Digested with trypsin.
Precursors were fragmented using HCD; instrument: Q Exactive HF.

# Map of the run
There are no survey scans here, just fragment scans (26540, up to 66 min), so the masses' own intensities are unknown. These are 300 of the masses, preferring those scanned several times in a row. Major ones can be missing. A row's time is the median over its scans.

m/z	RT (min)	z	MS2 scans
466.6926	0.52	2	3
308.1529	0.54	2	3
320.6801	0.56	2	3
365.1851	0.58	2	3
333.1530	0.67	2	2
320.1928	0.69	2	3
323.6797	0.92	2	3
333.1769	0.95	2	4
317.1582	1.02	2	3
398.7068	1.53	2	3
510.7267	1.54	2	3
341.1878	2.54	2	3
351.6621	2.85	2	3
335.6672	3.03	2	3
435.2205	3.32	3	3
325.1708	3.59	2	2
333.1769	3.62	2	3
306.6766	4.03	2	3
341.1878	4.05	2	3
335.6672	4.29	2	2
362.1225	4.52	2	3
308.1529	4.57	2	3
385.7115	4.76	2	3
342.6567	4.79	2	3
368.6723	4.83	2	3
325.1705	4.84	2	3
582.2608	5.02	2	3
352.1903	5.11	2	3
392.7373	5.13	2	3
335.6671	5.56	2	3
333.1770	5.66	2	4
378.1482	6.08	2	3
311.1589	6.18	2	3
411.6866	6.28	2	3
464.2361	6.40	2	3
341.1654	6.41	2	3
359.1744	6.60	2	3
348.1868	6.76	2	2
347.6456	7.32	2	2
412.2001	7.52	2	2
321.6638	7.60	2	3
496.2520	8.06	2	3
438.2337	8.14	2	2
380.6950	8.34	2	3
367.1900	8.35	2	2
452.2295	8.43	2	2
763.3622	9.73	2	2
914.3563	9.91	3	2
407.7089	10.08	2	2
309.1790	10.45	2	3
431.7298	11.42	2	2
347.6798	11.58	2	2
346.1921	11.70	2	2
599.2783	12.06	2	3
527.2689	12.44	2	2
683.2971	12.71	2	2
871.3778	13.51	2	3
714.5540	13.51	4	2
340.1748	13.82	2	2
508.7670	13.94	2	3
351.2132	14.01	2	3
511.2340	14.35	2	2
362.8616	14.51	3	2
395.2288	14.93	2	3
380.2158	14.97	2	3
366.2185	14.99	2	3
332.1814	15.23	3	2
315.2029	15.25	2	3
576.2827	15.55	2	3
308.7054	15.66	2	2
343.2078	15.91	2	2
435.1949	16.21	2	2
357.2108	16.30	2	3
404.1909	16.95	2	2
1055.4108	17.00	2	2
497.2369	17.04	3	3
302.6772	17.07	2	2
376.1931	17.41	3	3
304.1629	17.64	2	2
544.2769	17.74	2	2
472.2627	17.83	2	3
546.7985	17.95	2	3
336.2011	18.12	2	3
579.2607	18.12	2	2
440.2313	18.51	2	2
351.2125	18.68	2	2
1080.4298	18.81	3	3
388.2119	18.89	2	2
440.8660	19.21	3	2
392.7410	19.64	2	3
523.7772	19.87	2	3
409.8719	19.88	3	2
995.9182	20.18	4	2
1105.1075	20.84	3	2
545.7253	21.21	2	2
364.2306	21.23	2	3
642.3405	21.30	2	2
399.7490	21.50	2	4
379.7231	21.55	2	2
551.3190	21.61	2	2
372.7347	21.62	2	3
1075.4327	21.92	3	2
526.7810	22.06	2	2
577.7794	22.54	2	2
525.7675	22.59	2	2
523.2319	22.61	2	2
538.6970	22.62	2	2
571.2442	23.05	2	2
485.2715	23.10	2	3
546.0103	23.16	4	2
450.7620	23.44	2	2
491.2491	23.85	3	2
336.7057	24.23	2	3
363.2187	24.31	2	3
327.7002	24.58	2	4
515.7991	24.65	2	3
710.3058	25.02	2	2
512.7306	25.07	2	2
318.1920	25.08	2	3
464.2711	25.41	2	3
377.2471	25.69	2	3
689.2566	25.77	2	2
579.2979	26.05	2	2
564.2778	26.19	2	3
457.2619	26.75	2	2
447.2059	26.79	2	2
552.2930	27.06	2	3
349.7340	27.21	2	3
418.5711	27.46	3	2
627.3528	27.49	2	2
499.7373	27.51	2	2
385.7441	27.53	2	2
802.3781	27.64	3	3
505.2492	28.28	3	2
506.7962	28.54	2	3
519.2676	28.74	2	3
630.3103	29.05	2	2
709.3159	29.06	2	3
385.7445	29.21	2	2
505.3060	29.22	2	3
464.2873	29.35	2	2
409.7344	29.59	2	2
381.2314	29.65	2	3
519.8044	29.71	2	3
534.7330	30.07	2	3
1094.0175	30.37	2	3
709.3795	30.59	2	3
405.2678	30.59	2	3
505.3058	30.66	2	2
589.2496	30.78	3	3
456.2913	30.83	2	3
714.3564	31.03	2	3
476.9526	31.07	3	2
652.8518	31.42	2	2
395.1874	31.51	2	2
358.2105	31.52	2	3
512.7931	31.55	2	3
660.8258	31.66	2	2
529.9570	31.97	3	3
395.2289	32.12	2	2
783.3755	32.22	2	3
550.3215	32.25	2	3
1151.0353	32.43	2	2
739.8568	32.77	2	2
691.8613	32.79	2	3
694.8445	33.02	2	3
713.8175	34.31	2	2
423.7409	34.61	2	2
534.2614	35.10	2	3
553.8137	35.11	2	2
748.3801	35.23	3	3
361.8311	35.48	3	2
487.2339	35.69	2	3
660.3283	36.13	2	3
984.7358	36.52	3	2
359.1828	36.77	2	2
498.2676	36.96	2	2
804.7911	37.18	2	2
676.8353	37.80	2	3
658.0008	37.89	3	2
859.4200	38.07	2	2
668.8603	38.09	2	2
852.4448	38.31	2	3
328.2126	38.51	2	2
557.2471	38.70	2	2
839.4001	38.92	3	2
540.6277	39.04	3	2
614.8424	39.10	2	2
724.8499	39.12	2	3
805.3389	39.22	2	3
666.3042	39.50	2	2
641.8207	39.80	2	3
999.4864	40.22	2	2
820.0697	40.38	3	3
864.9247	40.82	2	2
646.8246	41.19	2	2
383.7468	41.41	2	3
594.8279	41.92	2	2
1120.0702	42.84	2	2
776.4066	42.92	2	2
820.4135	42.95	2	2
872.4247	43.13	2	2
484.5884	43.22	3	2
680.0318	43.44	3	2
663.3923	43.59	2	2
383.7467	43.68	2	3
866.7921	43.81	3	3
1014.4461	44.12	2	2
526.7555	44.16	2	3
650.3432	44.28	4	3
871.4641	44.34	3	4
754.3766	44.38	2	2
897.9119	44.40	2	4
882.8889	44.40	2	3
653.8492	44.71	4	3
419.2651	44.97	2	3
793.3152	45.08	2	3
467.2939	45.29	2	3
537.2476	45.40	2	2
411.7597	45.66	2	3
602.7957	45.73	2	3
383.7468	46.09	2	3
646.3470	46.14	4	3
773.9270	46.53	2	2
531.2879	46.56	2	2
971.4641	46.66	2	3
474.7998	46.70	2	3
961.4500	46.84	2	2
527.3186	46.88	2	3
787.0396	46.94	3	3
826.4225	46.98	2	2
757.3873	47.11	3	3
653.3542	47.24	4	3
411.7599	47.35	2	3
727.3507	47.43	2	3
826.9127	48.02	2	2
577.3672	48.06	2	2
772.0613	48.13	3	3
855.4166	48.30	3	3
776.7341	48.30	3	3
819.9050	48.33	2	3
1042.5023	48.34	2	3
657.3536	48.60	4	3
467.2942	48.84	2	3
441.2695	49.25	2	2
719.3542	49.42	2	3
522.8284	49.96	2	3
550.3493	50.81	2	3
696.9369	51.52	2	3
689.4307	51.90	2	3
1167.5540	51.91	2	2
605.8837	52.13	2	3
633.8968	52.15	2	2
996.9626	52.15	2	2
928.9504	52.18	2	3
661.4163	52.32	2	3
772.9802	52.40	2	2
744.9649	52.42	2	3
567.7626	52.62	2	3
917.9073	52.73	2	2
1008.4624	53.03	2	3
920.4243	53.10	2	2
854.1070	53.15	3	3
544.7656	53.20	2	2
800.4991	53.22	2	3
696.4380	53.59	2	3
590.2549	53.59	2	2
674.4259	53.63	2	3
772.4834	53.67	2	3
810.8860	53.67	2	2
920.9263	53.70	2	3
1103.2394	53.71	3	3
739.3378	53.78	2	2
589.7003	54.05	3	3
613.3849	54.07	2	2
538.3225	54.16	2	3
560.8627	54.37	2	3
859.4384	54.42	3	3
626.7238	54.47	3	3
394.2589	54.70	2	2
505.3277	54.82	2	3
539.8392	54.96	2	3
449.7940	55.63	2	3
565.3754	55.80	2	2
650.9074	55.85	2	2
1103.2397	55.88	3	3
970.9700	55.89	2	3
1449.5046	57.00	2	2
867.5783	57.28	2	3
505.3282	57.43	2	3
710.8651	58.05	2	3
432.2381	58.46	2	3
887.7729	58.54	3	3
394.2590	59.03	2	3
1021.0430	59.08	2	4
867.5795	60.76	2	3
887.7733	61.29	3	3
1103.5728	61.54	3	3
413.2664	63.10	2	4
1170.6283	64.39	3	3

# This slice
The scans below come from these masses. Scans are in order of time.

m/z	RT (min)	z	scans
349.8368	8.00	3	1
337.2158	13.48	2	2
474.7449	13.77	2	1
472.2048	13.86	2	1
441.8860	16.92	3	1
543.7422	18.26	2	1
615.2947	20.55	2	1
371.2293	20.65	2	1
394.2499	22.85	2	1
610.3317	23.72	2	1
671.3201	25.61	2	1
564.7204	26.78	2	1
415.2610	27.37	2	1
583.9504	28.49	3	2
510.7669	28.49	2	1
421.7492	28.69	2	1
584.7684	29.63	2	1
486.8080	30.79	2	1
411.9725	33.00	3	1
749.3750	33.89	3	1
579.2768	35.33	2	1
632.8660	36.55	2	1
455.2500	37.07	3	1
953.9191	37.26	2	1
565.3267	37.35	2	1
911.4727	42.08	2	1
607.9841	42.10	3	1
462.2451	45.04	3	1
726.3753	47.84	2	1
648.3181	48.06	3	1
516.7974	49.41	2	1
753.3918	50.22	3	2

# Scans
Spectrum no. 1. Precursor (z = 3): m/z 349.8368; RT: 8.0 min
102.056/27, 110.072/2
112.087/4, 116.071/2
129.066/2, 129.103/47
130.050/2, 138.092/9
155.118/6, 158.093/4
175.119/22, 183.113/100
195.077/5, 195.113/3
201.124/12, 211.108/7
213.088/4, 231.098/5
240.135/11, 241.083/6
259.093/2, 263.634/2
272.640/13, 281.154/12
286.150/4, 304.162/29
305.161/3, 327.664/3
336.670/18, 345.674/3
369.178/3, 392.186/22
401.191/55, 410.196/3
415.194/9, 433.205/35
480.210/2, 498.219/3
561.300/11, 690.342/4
Best match: EVEEKEER, 99%
What each peak is:
- a1, 102.056
- R-NH3 immonium, 112.087
- y1-NH3, 158.093
- y1, 175.119
- a2, 201.124
- b2-H2O, 211.108
- internal EE-CO, 231.098
- internal EE-H2O, 241.083
- internal EE, 259.093
- y4-NH3(2+), 272.640
- y4(2+), 281.154
- y2-H2O, 286.150
- y2, 304.162
- y5-H2O(2+), 336.670
- y5(2+), 345.674
- y6-H2O(2+), 401.191
- y6(2+), 410.196
- y3-H2O, 415.194
- y3, 433.205
- y4, 561.300
- y5, 690.342

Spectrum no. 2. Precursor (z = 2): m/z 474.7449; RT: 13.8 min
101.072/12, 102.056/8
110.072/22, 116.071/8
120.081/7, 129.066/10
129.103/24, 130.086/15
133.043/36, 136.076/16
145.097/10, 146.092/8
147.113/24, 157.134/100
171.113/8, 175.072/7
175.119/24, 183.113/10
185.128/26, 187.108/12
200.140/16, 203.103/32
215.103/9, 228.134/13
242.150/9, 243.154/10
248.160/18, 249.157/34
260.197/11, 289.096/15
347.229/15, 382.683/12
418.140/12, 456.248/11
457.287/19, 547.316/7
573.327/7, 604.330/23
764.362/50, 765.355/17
Best match: AIC(cam)GAEVTK, 99%
What each peak is:
- internal GA-CO, 101.072
- E immonium, 102.056
- internal GA, 129.066
- y1-H2O, 129.103
- y1-NH3, 130.086
- C(cam) immonium, 133.043
- y1, 147.113
- a2, 157.134
- b2, 185.128
- y2, 248.160
- internal C(cam)GA, 289.096
- y3, 347.229
- y7(2+), 382.683
- internal C(cam)GAE, 418.140
- y6, 604.330
- y7, 764.362

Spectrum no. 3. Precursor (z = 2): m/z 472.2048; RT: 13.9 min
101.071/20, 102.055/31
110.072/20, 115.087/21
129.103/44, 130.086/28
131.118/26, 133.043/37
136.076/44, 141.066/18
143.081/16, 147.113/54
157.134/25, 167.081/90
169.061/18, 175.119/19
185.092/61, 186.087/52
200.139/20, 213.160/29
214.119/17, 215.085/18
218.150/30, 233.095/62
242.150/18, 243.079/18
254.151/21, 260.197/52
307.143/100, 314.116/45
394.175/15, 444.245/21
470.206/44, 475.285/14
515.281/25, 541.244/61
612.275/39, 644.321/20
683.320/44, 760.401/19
Best match: EMAAAYC(cam)K, 99%
What each peak is:
- a1, 102.055
- internal AA-CO, 115.087
- y1-H2O, 129.103
- y1-NH3, 130.086
- C(cam) immonium, 133.043
- Y immonium, 136.076
- internal AA, 143.081
- y1, 147.113
- internal AAA, 214.119
- a2, 233.095
- b2-H2O, 243.079
- y2, 307.143
- b3-H2O, 314.116
- y3, 470.206
- y4, 541.244
- y5, 612.275
- y6, 683.320

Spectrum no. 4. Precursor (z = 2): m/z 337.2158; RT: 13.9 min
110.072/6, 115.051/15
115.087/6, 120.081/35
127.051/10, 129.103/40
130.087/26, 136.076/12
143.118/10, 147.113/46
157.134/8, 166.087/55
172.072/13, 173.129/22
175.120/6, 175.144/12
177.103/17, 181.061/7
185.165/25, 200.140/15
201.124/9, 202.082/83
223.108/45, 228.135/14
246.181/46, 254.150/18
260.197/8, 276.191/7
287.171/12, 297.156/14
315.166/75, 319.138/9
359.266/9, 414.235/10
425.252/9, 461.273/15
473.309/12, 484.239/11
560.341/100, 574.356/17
Best match: VAGSVLK, 95%
What each peak is:
- y1-H2O, 129.103
- y1-NH3, 130.087
- a2, 143.118
- y1, 147.113
- a3, 200.140
- b3, 228.135
- y2, 260.197
- a4, 287.171
- b4-H2O, 297.156
- b4, 315.166
- y3, 359.266
- b5, 414.235
- y6, 574.356

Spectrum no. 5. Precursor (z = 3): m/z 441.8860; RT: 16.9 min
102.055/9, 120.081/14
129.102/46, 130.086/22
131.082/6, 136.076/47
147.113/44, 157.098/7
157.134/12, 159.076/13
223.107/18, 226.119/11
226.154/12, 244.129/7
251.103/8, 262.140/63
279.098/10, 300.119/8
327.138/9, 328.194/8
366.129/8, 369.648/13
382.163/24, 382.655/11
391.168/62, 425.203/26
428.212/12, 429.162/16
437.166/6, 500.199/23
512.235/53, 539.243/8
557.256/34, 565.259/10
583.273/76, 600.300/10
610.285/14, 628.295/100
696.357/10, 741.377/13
Best match: KPSDEAIASYDK, 99%
What each peak is:
- E immonium, 102.055
- y1-H2O, 129.102
- y1-NH3, 130.086
- internal AS-CO, 131.082
- Y immonium, 136.076
- y1, 147.113
- b3(2+), 157.098
- internal AS, 159.076
- internal SY-CO, 223.107
- b2, 226.154
- y2-H2O, 244.129
- internal SY, 251.103
- y2, 262.140
- internal YD, 279.098
- internal PSD, 300.119
- internal SYD, 366.129
- y3, 425.203
- b4, 428.212
- internal PSDE, 429.162
- internal ASYD, 437.166
- internal PSDEA, 500.199
- y4, 512.235
- b5-H2O, 539.243
- b5, 557.256
- y5-H2O, 565.259
- y5, 583.273
- a6, 600.300
- b6-H2O, 610.285
- b6, 628.295
- y6, 696.357
- b7, 741.377

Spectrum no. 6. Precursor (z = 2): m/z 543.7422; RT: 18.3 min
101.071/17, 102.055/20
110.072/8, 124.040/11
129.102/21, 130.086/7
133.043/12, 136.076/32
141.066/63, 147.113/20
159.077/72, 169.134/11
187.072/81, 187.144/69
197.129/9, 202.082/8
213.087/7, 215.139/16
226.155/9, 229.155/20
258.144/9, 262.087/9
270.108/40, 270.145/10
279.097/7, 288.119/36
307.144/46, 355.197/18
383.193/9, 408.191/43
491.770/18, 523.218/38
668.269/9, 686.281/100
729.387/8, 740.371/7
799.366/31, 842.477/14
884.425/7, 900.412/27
Best match: GETLYDTC(cam)K, 99%
What each peak is:
- E immonium, 102.055
- y1-H2O, 129.102
- y1-NH3, 130.086
- C(cam) immonium, 133.043
- Y immonium, 136.076
- y1, 147.113
- a2, 159.077
- b2, 187.072
- internal TL-CO, 187.144
- internal TL-H2O, 197.129
- internal TL, 215.139
- internal TC(cam), 262.087
- b3-H2O, 270.108
- internal YD, 279.097
- b3, 288.119
- y2, 307.144
- b4-H2O, 383.193
- y3, 408.191
- y4, 523.218
- y5-H2O, 668.269
- y5, 686.281
- y6, 799.366
- y7, 900.412

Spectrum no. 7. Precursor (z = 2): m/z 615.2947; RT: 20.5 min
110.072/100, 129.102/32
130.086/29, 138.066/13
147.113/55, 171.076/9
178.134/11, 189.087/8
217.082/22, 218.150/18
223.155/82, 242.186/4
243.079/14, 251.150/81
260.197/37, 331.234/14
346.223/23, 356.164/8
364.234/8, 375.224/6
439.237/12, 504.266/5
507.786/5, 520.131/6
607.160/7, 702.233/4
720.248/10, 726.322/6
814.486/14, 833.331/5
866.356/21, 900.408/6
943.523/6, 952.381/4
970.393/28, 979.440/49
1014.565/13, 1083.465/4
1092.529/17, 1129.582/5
Best match: HLLSC(cam)DEDIK, 99%
What each peak is:
- H immonium, 110.072
- y1-H2O, 129.102
- y1-NH3, 130.086
- y1, 147.113
- a2, 223.155
- y2-H2O, 242.186
- b2, 251.150
- y2, 260.197
- b3-H2O, 346.223
- b3, 364.234
- y3, 375.224
- y4, 504.266
- internal C(cam)DED, 520.131
- b6, 726.322
- y7, 866.356
- b8-H2O, 952.381
- b8, 970.393
- y8, 979.440
- y9, 1092.529

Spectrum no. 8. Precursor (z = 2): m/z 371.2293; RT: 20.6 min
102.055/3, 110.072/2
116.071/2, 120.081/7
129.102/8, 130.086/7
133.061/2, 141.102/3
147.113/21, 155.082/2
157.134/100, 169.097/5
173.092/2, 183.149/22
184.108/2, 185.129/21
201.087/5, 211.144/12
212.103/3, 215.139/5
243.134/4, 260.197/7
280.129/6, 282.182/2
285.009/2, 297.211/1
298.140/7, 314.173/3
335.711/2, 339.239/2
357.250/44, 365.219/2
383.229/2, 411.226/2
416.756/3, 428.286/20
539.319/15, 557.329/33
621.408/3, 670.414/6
Best match: ALEAPIK, 99%
What each peak is:
- E immonium, 102.055
- y1-H2O, 129.102
- y1-NH3, 130.086
- internal AP-CO, 141.102
- y1, 147.113
- a2, 157.134
- internal AP, 169.097
- internal EA-CO, 173.092
- internal PI-CO, 183.149
- b2, 185.129
- internal EA, 201.087
- internal PI, 211.144
- internal LE-CO, 215.139
- internal LE, 243.134
- y2, 260.197
- internal EAP-H2O, 280.129
- internal API, 282.182
- internal EAP, 298.140
- b3, 314.173
- y6(2+), 335.711
- y3-H2O, 339.239
- y3, 357.250
- internal LEAP, 411.226
- y4, 428.286
- y5-H2O, 539.319
- y5, 557.329
- y6, 670.414

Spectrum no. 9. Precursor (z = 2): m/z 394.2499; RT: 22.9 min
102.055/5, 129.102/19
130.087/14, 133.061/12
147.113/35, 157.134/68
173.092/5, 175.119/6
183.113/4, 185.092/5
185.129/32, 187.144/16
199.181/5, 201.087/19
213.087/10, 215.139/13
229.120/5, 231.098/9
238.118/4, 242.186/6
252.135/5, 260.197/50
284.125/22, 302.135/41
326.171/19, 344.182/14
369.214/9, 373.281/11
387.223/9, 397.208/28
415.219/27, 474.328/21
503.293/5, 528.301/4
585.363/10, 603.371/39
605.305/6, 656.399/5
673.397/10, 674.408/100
Best match: IAETIIK, 99%
What each peak is:
- E immonium, 102.055
- y1-H2O, 129.102
- y1-NH3, 130.087
- y1, 147.113
- a2, 157.134
- internal AE-CO, 173.092
- b2, 185.129
- internal TI-CO, 187.144
- internal AE, 201.087
- internal ET-H2O, 213.087
- internal TI, 215.139
- internal ET, 231.098
- y2-H2O, 242.186
- y2, 260.197
- internal AET-H2O, 284.125
- internal AET, 302.135
- internal ETI-H2O, 326.171
- internal ETI, 344.182
- y3, 373.281
- a4, 387.223
- b4-H2O, 397.208
- b4, 415.219
- y4, 474.328
- b5, 528.301
- y5-H2O, 585.363
- y5, 603.371
- y6-H2O, 656.399
- y6, 674.408

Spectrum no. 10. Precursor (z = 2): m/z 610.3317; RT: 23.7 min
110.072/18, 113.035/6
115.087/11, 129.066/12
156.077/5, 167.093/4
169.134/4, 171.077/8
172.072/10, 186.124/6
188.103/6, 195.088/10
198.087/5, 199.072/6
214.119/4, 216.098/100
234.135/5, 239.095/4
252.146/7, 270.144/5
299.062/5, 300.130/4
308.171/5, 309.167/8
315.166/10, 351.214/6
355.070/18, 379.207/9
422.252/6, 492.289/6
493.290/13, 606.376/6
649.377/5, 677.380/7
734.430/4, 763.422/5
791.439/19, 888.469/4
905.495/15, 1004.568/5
Best match: unassigned

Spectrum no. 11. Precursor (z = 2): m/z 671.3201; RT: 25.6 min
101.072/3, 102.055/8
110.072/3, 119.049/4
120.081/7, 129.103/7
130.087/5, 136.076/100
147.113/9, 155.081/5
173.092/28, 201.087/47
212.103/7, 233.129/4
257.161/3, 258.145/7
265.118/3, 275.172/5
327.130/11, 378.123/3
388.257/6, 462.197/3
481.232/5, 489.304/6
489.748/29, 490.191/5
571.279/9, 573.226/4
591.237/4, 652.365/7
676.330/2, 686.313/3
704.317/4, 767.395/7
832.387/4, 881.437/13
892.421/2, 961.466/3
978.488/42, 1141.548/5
Best match: AEYPNDYTLQK, 99%
What each peak is:
- Q immonium, 101.072
- E immonium, 102.055
- y1-H2O, 129.103
- y1-NH3, 130.087
- Y immonium, 136.076
- y1, 147.113
- a2, 173.092
- b2, 201.087
- internal PN, 212.103
- y2-H2O, 257.161
- y2-NH3, 258.145
- internal YT, 265.118
- y2, 275.172
- internal PND, 327.130
- y3, 388.257
- y8-NH3(2+), 481.232
- y4, 489.304
- y8(2+), 489.748
- internal YPND, 490.191
- y9(2+), 571.279
- internal PNDYT, 591.237
- y5, 652.365
- y6, 767.395
- y7, 881.437
- y8-NH3, 961.466
- y8, 978.488
- y9, 1141.548

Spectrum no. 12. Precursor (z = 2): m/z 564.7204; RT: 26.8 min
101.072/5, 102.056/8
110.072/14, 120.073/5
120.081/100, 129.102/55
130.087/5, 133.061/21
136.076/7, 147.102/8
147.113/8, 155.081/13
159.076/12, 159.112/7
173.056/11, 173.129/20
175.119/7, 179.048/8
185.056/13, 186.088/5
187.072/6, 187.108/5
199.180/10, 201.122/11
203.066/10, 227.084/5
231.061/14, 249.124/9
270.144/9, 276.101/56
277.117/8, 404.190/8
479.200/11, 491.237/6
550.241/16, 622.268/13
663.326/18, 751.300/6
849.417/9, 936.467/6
Best match: DDFESMKPC(cam), 99%
What each peak is:
- E immonium, 102.056
- F immonium, 120.081
- y1, 179.048
- a2, 203.066
- b2, 231.061
- y2, 276.101
- y5, 622.268

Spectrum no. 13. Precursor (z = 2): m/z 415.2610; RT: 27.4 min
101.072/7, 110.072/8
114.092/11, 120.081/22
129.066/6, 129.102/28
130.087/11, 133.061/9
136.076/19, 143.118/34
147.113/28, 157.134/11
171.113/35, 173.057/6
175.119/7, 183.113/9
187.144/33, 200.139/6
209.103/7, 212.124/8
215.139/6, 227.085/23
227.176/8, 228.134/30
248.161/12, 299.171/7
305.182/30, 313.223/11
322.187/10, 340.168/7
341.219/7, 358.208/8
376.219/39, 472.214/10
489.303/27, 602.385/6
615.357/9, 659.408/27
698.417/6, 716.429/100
Best match: LGGLLAGTK, 99%
What each peak is:
- internal AG-CO, 101.072
- internal AG, 129.066
- y1-H2O, 129.102
- y1-NH3, 130.087
- a2, 143.118
- y1, 147.113
- b2, 171.113
- a3, 200.139
- internal LL, 227.176
- b3, 228.134
- y2, 248.161
- y3, 305.182
- a4, 313.223
- b4, 341.219
- y4-H2O, 358.208
- y4, 376.219
- y5, 489.303
- y6, 602.385
- y7, 659.408
- y8-H2O, 698.417
- y8, 716.429

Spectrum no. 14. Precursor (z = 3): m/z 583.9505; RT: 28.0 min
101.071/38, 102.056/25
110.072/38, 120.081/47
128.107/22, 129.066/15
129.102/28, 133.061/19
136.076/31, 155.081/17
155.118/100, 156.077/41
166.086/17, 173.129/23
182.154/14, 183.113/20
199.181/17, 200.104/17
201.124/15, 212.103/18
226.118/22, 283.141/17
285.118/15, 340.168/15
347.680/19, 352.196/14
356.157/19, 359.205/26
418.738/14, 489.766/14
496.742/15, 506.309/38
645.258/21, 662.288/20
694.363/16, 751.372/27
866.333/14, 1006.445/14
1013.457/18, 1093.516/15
Best match: QAIDGDTAQVGPQIAEH, 90%
What each peak is:
- a1, 101.071
- E immonium, 102.056
- H immonium, 110.072
- y1, 156.077
- b2, 200.104
- y4-H2O(2+), 226.118
- internal GPQ, 283.141
- y2, 285.118
- y6(2+), 347.680
- y3, 356.157
- y6, 694.363
- y7, 751.372

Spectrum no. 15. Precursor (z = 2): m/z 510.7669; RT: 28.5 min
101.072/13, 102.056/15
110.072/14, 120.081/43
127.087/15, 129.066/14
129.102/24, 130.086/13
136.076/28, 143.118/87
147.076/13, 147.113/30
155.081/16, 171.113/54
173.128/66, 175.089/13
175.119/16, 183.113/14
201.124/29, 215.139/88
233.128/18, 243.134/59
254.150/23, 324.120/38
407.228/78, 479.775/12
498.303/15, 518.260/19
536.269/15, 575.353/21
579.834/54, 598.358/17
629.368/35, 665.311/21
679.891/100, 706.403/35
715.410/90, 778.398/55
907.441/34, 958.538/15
Best match: IEIEEPYK, 99%
What each peak is:
- E immonium, 102.056
- y1-H2O, 129.102
- y1-NH3, 130.086
- Y immonium, 136.076
- y1, 147.113
- a2, 215.139
- b2, 243.134
- y3, 407.228
- y4-H2O, 518.260
- y4, 536.269
- y5, 665.311
- y6, 778.398
- y7, 907.441

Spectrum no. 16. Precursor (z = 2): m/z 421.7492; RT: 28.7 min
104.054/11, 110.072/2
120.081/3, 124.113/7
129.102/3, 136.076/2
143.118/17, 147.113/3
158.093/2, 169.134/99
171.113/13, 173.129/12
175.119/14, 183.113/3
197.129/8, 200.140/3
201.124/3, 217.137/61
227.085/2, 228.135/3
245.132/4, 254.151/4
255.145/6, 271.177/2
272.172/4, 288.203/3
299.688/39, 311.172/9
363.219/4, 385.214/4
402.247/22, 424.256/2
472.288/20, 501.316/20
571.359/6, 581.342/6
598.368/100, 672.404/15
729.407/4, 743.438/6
Best match: IMPVNIR, 99%
What each peak is:
- M immonium, 104.054
- y1-NH3, 158.093
- internal PV-CO, 169.134
- y1, 175.119
- internal PV, 197.129
- internal NI-CO, 200.140
- a2, 217.137
- internal NI, 228.135
- b2, 245.132
- y2-NH3, 271.177
- y2, 288.203
- y5(2+), 299.688
- internal PVN, 311.172
- y3, 402.247
- internal PVNI, 424.256
- y4, 501.316
- y5-NH3, 581.342
- y5, 598.368
- y6, 729.407

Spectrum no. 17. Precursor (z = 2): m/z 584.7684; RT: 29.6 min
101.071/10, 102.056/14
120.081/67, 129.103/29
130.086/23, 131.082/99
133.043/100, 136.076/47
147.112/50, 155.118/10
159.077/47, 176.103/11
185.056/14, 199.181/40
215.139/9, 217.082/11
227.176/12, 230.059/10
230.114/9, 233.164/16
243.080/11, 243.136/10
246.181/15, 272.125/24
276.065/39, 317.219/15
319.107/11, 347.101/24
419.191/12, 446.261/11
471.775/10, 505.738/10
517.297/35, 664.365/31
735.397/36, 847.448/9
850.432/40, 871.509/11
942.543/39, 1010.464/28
Best match: SAC(cam)DAFAEAVK, 99%
What each peak is:
- E immonium, 102.056
- F immonium, 120.081
- y1-H2O, 129.103
- y1-NH3, 130.086
- a2, 131.082
- C(cam) immonium, 133.043
- y1, 147.112
- b2, 159.077
- y2, 246.181
- internal AEA, 272.125
- internal C(cam)D, 276.065
- y3, 317.219
- b3, 319.107
- internal AC(cam)D, 347.101
- internal AFAE, 419.191
- y4, 446.261
- y9(2+), 505.738
- y5, 517.297
- y6, 664.365
- y7, 735.397
- y8, 850.432
- y9, 1010.464

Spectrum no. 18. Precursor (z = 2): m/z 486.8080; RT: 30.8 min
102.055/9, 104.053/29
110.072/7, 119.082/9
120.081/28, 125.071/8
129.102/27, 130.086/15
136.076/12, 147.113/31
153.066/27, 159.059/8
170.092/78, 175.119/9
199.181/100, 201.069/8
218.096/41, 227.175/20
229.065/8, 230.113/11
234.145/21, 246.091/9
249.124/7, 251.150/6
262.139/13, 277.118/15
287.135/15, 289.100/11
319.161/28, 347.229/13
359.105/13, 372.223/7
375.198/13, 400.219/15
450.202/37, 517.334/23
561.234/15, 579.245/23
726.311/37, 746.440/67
Best match: LITQGLISK, 99%
What each peak is:
- y1-H2O, 129.102
- y1-NH3, 130.086
- y1, 147.113
- a2, 199.181
- b2, 227.175
- y2, 234.145
- internal TQG, 287.135
- y3, 347.229
- internal ITQG, 400.219
- y5, 517.334
- y7, 746.440

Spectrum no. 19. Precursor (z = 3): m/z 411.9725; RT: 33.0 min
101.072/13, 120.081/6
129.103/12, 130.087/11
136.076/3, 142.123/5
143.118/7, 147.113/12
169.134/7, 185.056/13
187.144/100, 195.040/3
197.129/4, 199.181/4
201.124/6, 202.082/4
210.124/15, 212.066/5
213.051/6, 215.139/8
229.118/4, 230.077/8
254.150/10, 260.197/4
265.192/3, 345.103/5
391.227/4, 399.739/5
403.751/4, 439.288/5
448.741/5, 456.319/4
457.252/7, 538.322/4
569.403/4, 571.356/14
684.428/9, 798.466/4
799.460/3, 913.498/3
Best match: none found

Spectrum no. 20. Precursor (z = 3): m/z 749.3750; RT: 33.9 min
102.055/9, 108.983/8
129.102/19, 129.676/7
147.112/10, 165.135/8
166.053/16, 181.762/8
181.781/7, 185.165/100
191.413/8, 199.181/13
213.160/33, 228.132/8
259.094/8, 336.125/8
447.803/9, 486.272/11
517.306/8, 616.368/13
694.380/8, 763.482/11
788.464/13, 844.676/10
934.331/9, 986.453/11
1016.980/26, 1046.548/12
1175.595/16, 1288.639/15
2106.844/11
Best match: LVTDNGEEVIEEEATVQNKK picked at isotope +1, 55%; alternatively LVTDN(deam)GEEVIEEEATVQNKK, 35%
What each peak is, taking the likeliest candidate:
- E immonium, 102.055
- y1-H2O, 129.102
- y1, 147.112
- a2, 185.165
- b2, 213.160
- internal VQ, 228.132
- internal EE, 259.094
- y4, 517.306
- y5, 616.368
- y12(2+), 694.380
- y7, 788.464
- y18(2+), 1016.980
- y9, 1046.548
- y10, 1175.595

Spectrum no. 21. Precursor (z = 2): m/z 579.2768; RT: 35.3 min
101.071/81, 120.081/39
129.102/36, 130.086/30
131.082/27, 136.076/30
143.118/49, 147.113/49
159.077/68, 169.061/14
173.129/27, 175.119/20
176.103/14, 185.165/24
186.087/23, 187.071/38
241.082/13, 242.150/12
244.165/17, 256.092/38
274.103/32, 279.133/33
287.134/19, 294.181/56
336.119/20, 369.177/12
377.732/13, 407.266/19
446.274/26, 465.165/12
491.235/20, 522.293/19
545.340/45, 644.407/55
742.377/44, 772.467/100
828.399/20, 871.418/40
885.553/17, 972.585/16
Best match: TGQEGYDIFK, 99%
What each peak is:
- Q immonium, 101.071
- F immonium, 120.081
- y1-H2O, 129.102
- y1-NH3, 130.086
- a2, 131.082
- Y immonium, 136.076
- y1, 147.113
- b2, 159.077
- b3, 287.134
- y2, 294.181
- internal GYD, 336.119
- y3, 407.266
- internal EGYD, 465.165
- y8-H2O(2+), 491.235
- y4, 522.293
- y6, 742.377
- y7, 871.418

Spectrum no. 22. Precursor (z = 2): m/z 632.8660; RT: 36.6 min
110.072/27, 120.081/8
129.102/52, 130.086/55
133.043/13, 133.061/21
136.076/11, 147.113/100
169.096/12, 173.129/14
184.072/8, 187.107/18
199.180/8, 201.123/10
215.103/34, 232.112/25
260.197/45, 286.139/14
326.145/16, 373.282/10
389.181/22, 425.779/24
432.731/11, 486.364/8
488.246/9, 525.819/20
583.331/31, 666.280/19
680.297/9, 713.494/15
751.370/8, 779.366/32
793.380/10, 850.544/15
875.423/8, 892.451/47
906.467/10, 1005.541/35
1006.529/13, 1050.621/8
Best match: VDAEHNLLLIK, 99%
What each peak is:
- H immonium, 110.072
- y1-H2O, 129.102
- y1-NH3, 130.086
- y1, 147.113
- a2, 187.107
- b2, 215.103
- y2, 260.197
- b3, 286.139
- y3, 373.282
- y7(2+), 425.779
- y4, 486.364
- y9(2+), 525.819
- y10(2+), 583.331
- b6, 666.280
- y6, 713.494
- a7, 751.370
- b7, 779.366
- y7, 850.544
- b8-NH3, 875.423
- b8, 892.451
- b9, 1005.541
- y9, 1050.621

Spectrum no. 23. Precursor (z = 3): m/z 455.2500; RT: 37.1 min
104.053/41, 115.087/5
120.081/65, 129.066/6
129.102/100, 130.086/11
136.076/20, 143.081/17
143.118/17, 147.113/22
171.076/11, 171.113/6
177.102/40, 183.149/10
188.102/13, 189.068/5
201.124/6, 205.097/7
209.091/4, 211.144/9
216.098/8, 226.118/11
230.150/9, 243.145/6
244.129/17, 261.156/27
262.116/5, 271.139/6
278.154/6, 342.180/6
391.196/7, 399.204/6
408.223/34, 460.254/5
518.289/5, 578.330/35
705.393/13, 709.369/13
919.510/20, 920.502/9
Best match: NTTKPLMGIFNK, 99%
What each peak is:
- M immonium, 104.053
- F immonium, 120.081
- y1-H2O, 129.102
- y1-NH3, 130.086
- internal GI-CO, 143.118
- y1, 147.113
- internal GI, 171.113
- internal PL-CO, 183.149
- a2, 188.102
- internal MG, 189.068
- internal PL, 211.144
- b2, 216.098
- internal TK, 230.150
- y2-H2O, 243.145
- y2-NH3, 244.129
- y2, 261.156
- internal FN, 262.116
- y3-NH3, 391.196
- internal PLMG, 399.204
- y3, 408.223
- y8(2+), 460.254
- y5, 578.330
- y6, 709.369
- y8, 919.510

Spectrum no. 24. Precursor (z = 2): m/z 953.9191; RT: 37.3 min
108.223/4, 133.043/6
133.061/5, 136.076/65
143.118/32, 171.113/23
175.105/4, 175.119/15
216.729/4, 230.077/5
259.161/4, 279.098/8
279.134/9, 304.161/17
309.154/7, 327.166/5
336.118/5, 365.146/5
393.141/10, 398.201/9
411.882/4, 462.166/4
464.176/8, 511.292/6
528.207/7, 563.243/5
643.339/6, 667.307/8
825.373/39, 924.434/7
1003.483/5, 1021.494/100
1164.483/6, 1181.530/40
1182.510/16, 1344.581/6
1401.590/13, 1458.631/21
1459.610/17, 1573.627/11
Best match: AVYDGGYC(cam)PVGTSFEER, 99%
What each peak is:
- C(cam) immonium, 133.043
- Y immonium, 136.076
- a2, 143.118
- b2, 171.113
- y1, 175.119
- internal DGG, 230.077
- internal YD, 279.098
- y2, 304.161
- internal YDG, 336.118
- internal YDGG, 393.141
- b6, 563.243
- y5, 667.307
- y7, 825.373
- y8, 924.434
- y9-H2O, 1003.483
- y9, 1021.494
- y10-NH3, 1164.483
- y10, 1181.530
- y11, 1344.581
- y12, 1401.590
- y13, 1458.631

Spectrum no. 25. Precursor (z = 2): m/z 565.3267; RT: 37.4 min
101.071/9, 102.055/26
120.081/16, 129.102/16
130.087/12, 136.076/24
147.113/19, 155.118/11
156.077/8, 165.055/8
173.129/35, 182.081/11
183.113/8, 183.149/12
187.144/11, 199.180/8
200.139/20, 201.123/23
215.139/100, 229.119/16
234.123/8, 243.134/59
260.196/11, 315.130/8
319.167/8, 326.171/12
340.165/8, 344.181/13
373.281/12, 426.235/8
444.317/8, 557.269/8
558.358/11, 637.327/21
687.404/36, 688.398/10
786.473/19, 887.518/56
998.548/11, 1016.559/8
Best match: LETVENALLK, 99%
What each peak is:
- E immonium, 102.055
- y1-H2O, 129.102
- y1-NH3, 130.087
- y1, 147.113
- internal TV-CO, 173.129
- internal TV-H2O, 183.113
- internal TV, 201.123
- a2, 215.139
- internal VE, 229.119
- b2, 243.134
- y2, 260.196
- internal ENA, 315.130
- b3-H2O, 326.171
- b3, 344.181
- y3, 373.281
- y4, 444.317
- y5, 558.358
- y6, 687.404
- y7, 786.473
- y8, 887.518
- y9-H2O, 998.548
- y9, 1016.559

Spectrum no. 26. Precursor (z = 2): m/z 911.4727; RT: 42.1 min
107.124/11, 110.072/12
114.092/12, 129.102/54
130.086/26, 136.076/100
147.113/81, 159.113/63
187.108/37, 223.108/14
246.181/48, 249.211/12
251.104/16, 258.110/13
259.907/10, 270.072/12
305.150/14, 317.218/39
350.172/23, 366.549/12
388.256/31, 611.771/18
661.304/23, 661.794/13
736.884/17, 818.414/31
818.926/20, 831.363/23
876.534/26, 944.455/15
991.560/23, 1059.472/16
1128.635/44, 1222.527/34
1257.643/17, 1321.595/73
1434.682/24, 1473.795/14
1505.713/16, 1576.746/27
Best match: SVYSQEHLDYVIAAVK, 99%
What each peak is:
- H immonium, 110.072
- y1-H2O, 129.102
- y1-NH3, 130.086
- Y immonium, 136.076
- y1, 147.113
- a2, 159.113
- b2, 187.108
- internal YS-CO, 223.108
- y2, 246.181
- internal YS, 251.104
- internal QE, 258.110
- y3, 317.218
- b3, 350.172
- y4, 388.256
- b10(2+), 611.771
- b11(2+), 661.304
- y13(2+), 736.884
- y14(2+), 818.414
- b7, 831.363
- b8, 944.455
- b9, 1059.472
- y10, 1128.635
- b10, 1222.527
- b11, 1321.595
- b12, 1434.682
- b13, 1505.713
- b14, 1576.746

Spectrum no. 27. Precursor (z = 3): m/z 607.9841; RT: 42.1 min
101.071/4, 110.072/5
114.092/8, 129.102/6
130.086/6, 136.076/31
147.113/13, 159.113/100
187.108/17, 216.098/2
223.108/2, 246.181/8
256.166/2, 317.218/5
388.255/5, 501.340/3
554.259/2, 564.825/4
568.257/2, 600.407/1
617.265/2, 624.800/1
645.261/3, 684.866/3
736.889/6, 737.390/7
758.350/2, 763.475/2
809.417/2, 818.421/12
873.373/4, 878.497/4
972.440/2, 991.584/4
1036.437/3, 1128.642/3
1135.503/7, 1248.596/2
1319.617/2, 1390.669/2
Same neutral mass as scan 26, at another charge and at about the same time. Recurring here: scan 26's b2, y1, y2, y3, y4, y10, y13(2+) and y14(2+).
Best match: SVYSQEHLDYVIAAVK, 99%
What each peak is:
- Q immonium, 101.071
- H immonium, 110.072
- y1-H2O, 129.102
- y1-NH3, 130.086
- Y immonium, 136.076
- y1, 147.113
- y3(2+), 159.113
- b2, 187.108
- internal SQ, 216.098
- y2, 246.181
- internal IAA, 256.166
- y3, 317.218
- y4, 388.255
- y5, 501.340
- y10(2+), 564.825
- y6, 600.407
- y12-NH3(2+), 684.866
- y13(2+), 736.889
- y13(2+)+i, 737.390
- y7, 763.475
- y14-H2O(2+), 809.417
- y14(2+), 818.421
- y8, 878.497
- y9, 991.584
- y10, 1128.642

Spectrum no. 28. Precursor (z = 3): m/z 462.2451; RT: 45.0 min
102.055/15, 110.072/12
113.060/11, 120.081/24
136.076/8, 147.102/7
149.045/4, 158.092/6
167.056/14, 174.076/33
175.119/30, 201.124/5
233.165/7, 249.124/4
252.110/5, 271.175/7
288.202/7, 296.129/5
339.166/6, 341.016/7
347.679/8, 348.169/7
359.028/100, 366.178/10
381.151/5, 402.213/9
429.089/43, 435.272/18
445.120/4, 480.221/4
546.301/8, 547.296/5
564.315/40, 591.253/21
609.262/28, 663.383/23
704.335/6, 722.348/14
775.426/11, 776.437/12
Best match: EVHNELVEFLR, 99%
What each peak is:
- a1, 102.055
- H immonium, 110.072
- F immonium, 120.081
- y1-NH3, 158.092
- y1, 175.119
- a2, 201.124
- internal HN, 252.110
- y2-NH3, 271.175
- y2, 288.202
- b5-H2O(2+), 296.129
- b3-H2O, 348.169
- b3, 366.178
- internal HNE, 381.151
- y3, 435.272
- b4, 480.221
- y4-H2O, 546.301
- y4, 564.315
- b5-H2O, 591.253
- b5, 609.262
- y5, 663.383
- b6-H2O, 704.335
- b6, 722.348

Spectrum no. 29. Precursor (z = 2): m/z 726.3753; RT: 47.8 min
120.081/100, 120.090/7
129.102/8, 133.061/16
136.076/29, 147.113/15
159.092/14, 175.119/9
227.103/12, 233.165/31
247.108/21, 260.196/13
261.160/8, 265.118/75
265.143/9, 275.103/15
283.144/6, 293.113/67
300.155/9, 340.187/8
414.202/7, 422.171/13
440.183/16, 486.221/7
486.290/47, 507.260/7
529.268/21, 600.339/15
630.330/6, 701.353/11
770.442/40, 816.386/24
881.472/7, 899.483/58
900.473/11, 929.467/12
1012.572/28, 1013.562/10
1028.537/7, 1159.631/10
Best match: EYFIEGLNPEIK, 99%
What each peak is:
- F immonium, 120.081
- y1-H2O, 129.102
- Y immonium, 136.076
- y1, 147.113
- internal PE, 227.103
- internal FI-CO, 233.165
- y2, 260.196
- internal FI, 261.160
- a2, 265.118
- b2-H2O, 275.103
- b2, 293.113
- internal IEG, 300.155
- internal PEI, 340.187
- b3-H2O, 422.171
- b3, 440.183
- y4, 486.290
- y5, 600.339
- y7, 770.442
- y8-H2O, 881.472
- y8, 899.483
- y9, 1012.572
- y10, 1159.631

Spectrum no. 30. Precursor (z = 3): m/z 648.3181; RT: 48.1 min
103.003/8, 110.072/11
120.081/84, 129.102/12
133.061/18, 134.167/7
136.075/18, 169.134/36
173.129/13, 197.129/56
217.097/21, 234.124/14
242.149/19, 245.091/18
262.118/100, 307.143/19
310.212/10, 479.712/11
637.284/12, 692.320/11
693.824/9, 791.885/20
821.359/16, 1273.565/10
Best match: FNVPVITDVHEAWQC(cam)K, 99%
What each peak is:
- H immonium, 110.072
- F immonium, 120.081
- y1-H2O, 129.102
- internal VP-CO, 169.134
- internal VP, 197.129
- a2, 234.124
- b2-NH3, 245.091
- b2, 262.118
- y2, 307.143
- internal PVI, 310.212
- y7(2+), 479.712
- y10(2+), 637.284
- y5, 692.320
- y11(2+), 693.824
- y13(2+), 791.885
- y6, 821.359
- y10, 1273.565

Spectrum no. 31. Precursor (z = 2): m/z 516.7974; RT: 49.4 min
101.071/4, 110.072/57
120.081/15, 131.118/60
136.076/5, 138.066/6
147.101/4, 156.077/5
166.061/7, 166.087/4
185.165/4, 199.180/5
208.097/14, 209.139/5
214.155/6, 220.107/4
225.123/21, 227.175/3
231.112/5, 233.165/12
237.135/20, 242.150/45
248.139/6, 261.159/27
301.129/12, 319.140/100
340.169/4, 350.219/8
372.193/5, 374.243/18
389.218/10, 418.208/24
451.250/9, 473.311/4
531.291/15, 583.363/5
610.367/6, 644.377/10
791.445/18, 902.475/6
Best match: IQFIIVHY, 99%
What each peak is:
- Q immonium, 101.071
- H immonium, 110.072
- F immonium, 120.081
- Y immonium, 136.076
- internal II-CO, 199.180
- internal VH-CO, 209.139
- a2, 214.155
- b2-NH3, 225.123
- internal II, 227.175
- internal FI-CO, 233.165
- internal VH, 237.135
- b2, 242.150
- internal FI, 261.159
- y2-H2O, 301.129
- y2, 319.140
- internal IVH, 350.219
- b3-NH3, 372.193
- internal FII, 374.243
- b3, 389.218
- y3, 418.208
- internal FIIV, 473.311
- y4, 531.291
- y5, 644.377
- y6, 791.445
- y7-NH3, 902.475

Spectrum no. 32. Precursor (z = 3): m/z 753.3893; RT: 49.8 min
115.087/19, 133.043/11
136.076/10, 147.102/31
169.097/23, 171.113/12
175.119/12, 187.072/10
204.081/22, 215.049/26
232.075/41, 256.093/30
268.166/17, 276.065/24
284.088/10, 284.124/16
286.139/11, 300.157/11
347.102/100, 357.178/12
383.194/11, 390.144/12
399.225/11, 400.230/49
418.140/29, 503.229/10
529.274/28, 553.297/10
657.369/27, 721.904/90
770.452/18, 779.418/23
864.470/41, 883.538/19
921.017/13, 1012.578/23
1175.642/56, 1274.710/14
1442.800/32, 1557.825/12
Best match: AC(cam)DALGLDPAVYELLKEPQR, 99%
What each peak is:
- C(cam) immonium, 133.043
- Y immonium, 136.076
- internal PA, 169.097
- internal LG, 171.113
- y1, 175.119
- internal DA, 187.072
- a2, 204.081
- b2, 232.075
- internal PAV, 268.166
- internal C(cam)D, 276.065
- internal DPA, 284.124
- internal GLD, 286.139
- internal DAL, 300.157
- b3, 347.102
- internal DALG, 357.178
- internal GLDP, 383.194
- a4, 390.144
- internal LGLD, 399.225
- y3, 400.230
- b4, 418.140
- y4, 529.274
- y5, 657.369
- y12(2+), 721.904
- y6, 770.452
- y13(2+), 779.418
- y15(2+), 864.470
- y7, 883.538
- y16(2+), 921.017
- y8, 1012.578
- y9, 1175.642
- y10, 1274.710
- y12, 1442.800
- y13, 1557.825

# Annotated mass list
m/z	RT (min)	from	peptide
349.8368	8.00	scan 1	EVEEKEER
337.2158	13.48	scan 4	VAGSVLK
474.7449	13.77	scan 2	AIC(cam)GAEVTK
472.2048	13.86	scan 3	EMAAAYC(cam)K
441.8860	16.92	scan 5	KPSDEAIASYDK
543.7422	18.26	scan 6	GETLYDTC(cam)K
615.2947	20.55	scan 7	HLLSC(cam)DEDIK
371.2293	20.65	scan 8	ALEAPIK
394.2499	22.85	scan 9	IAETIIK
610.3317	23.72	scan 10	unknown
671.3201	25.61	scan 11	AEYPNDYTLQK
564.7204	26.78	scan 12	DDFESMKPC(cam)
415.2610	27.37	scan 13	LGGLLAGTK
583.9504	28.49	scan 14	QAIDGDTAQVGPQIAEH
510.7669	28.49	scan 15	IEIEEPYK
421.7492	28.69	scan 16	IMPVNIR
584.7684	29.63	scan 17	SAC(cam)DAFAEAVK
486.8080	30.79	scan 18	LITQGLISK
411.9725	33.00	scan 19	unknown
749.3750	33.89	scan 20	LVTDNGEEVIEEEATVQNKK picked at isotope +1 (uncertain)
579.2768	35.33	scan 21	TGQEGYDIFK
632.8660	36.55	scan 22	VDAEHNLLLIK
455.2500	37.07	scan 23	NTTKPLMGIFNK
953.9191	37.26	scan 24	AVYDGGYC(cam)PVGTSFEER
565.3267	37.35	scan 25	LETVENALLK
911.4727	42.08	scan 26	SVYSQEHLDYVIAAVK
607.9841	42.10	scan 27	SVYSQEHLDYVIAAVK
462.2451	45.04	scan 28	EVHNELVEFLR
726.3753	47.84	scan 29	EYFIEGLNPEIK
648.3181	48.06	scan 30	FNVPVITDVHEAWQC(cam)K
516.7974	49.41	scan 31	IQFIIVHY
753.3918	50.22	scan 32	AC(cam)DALGLDPAVYELLKEPQR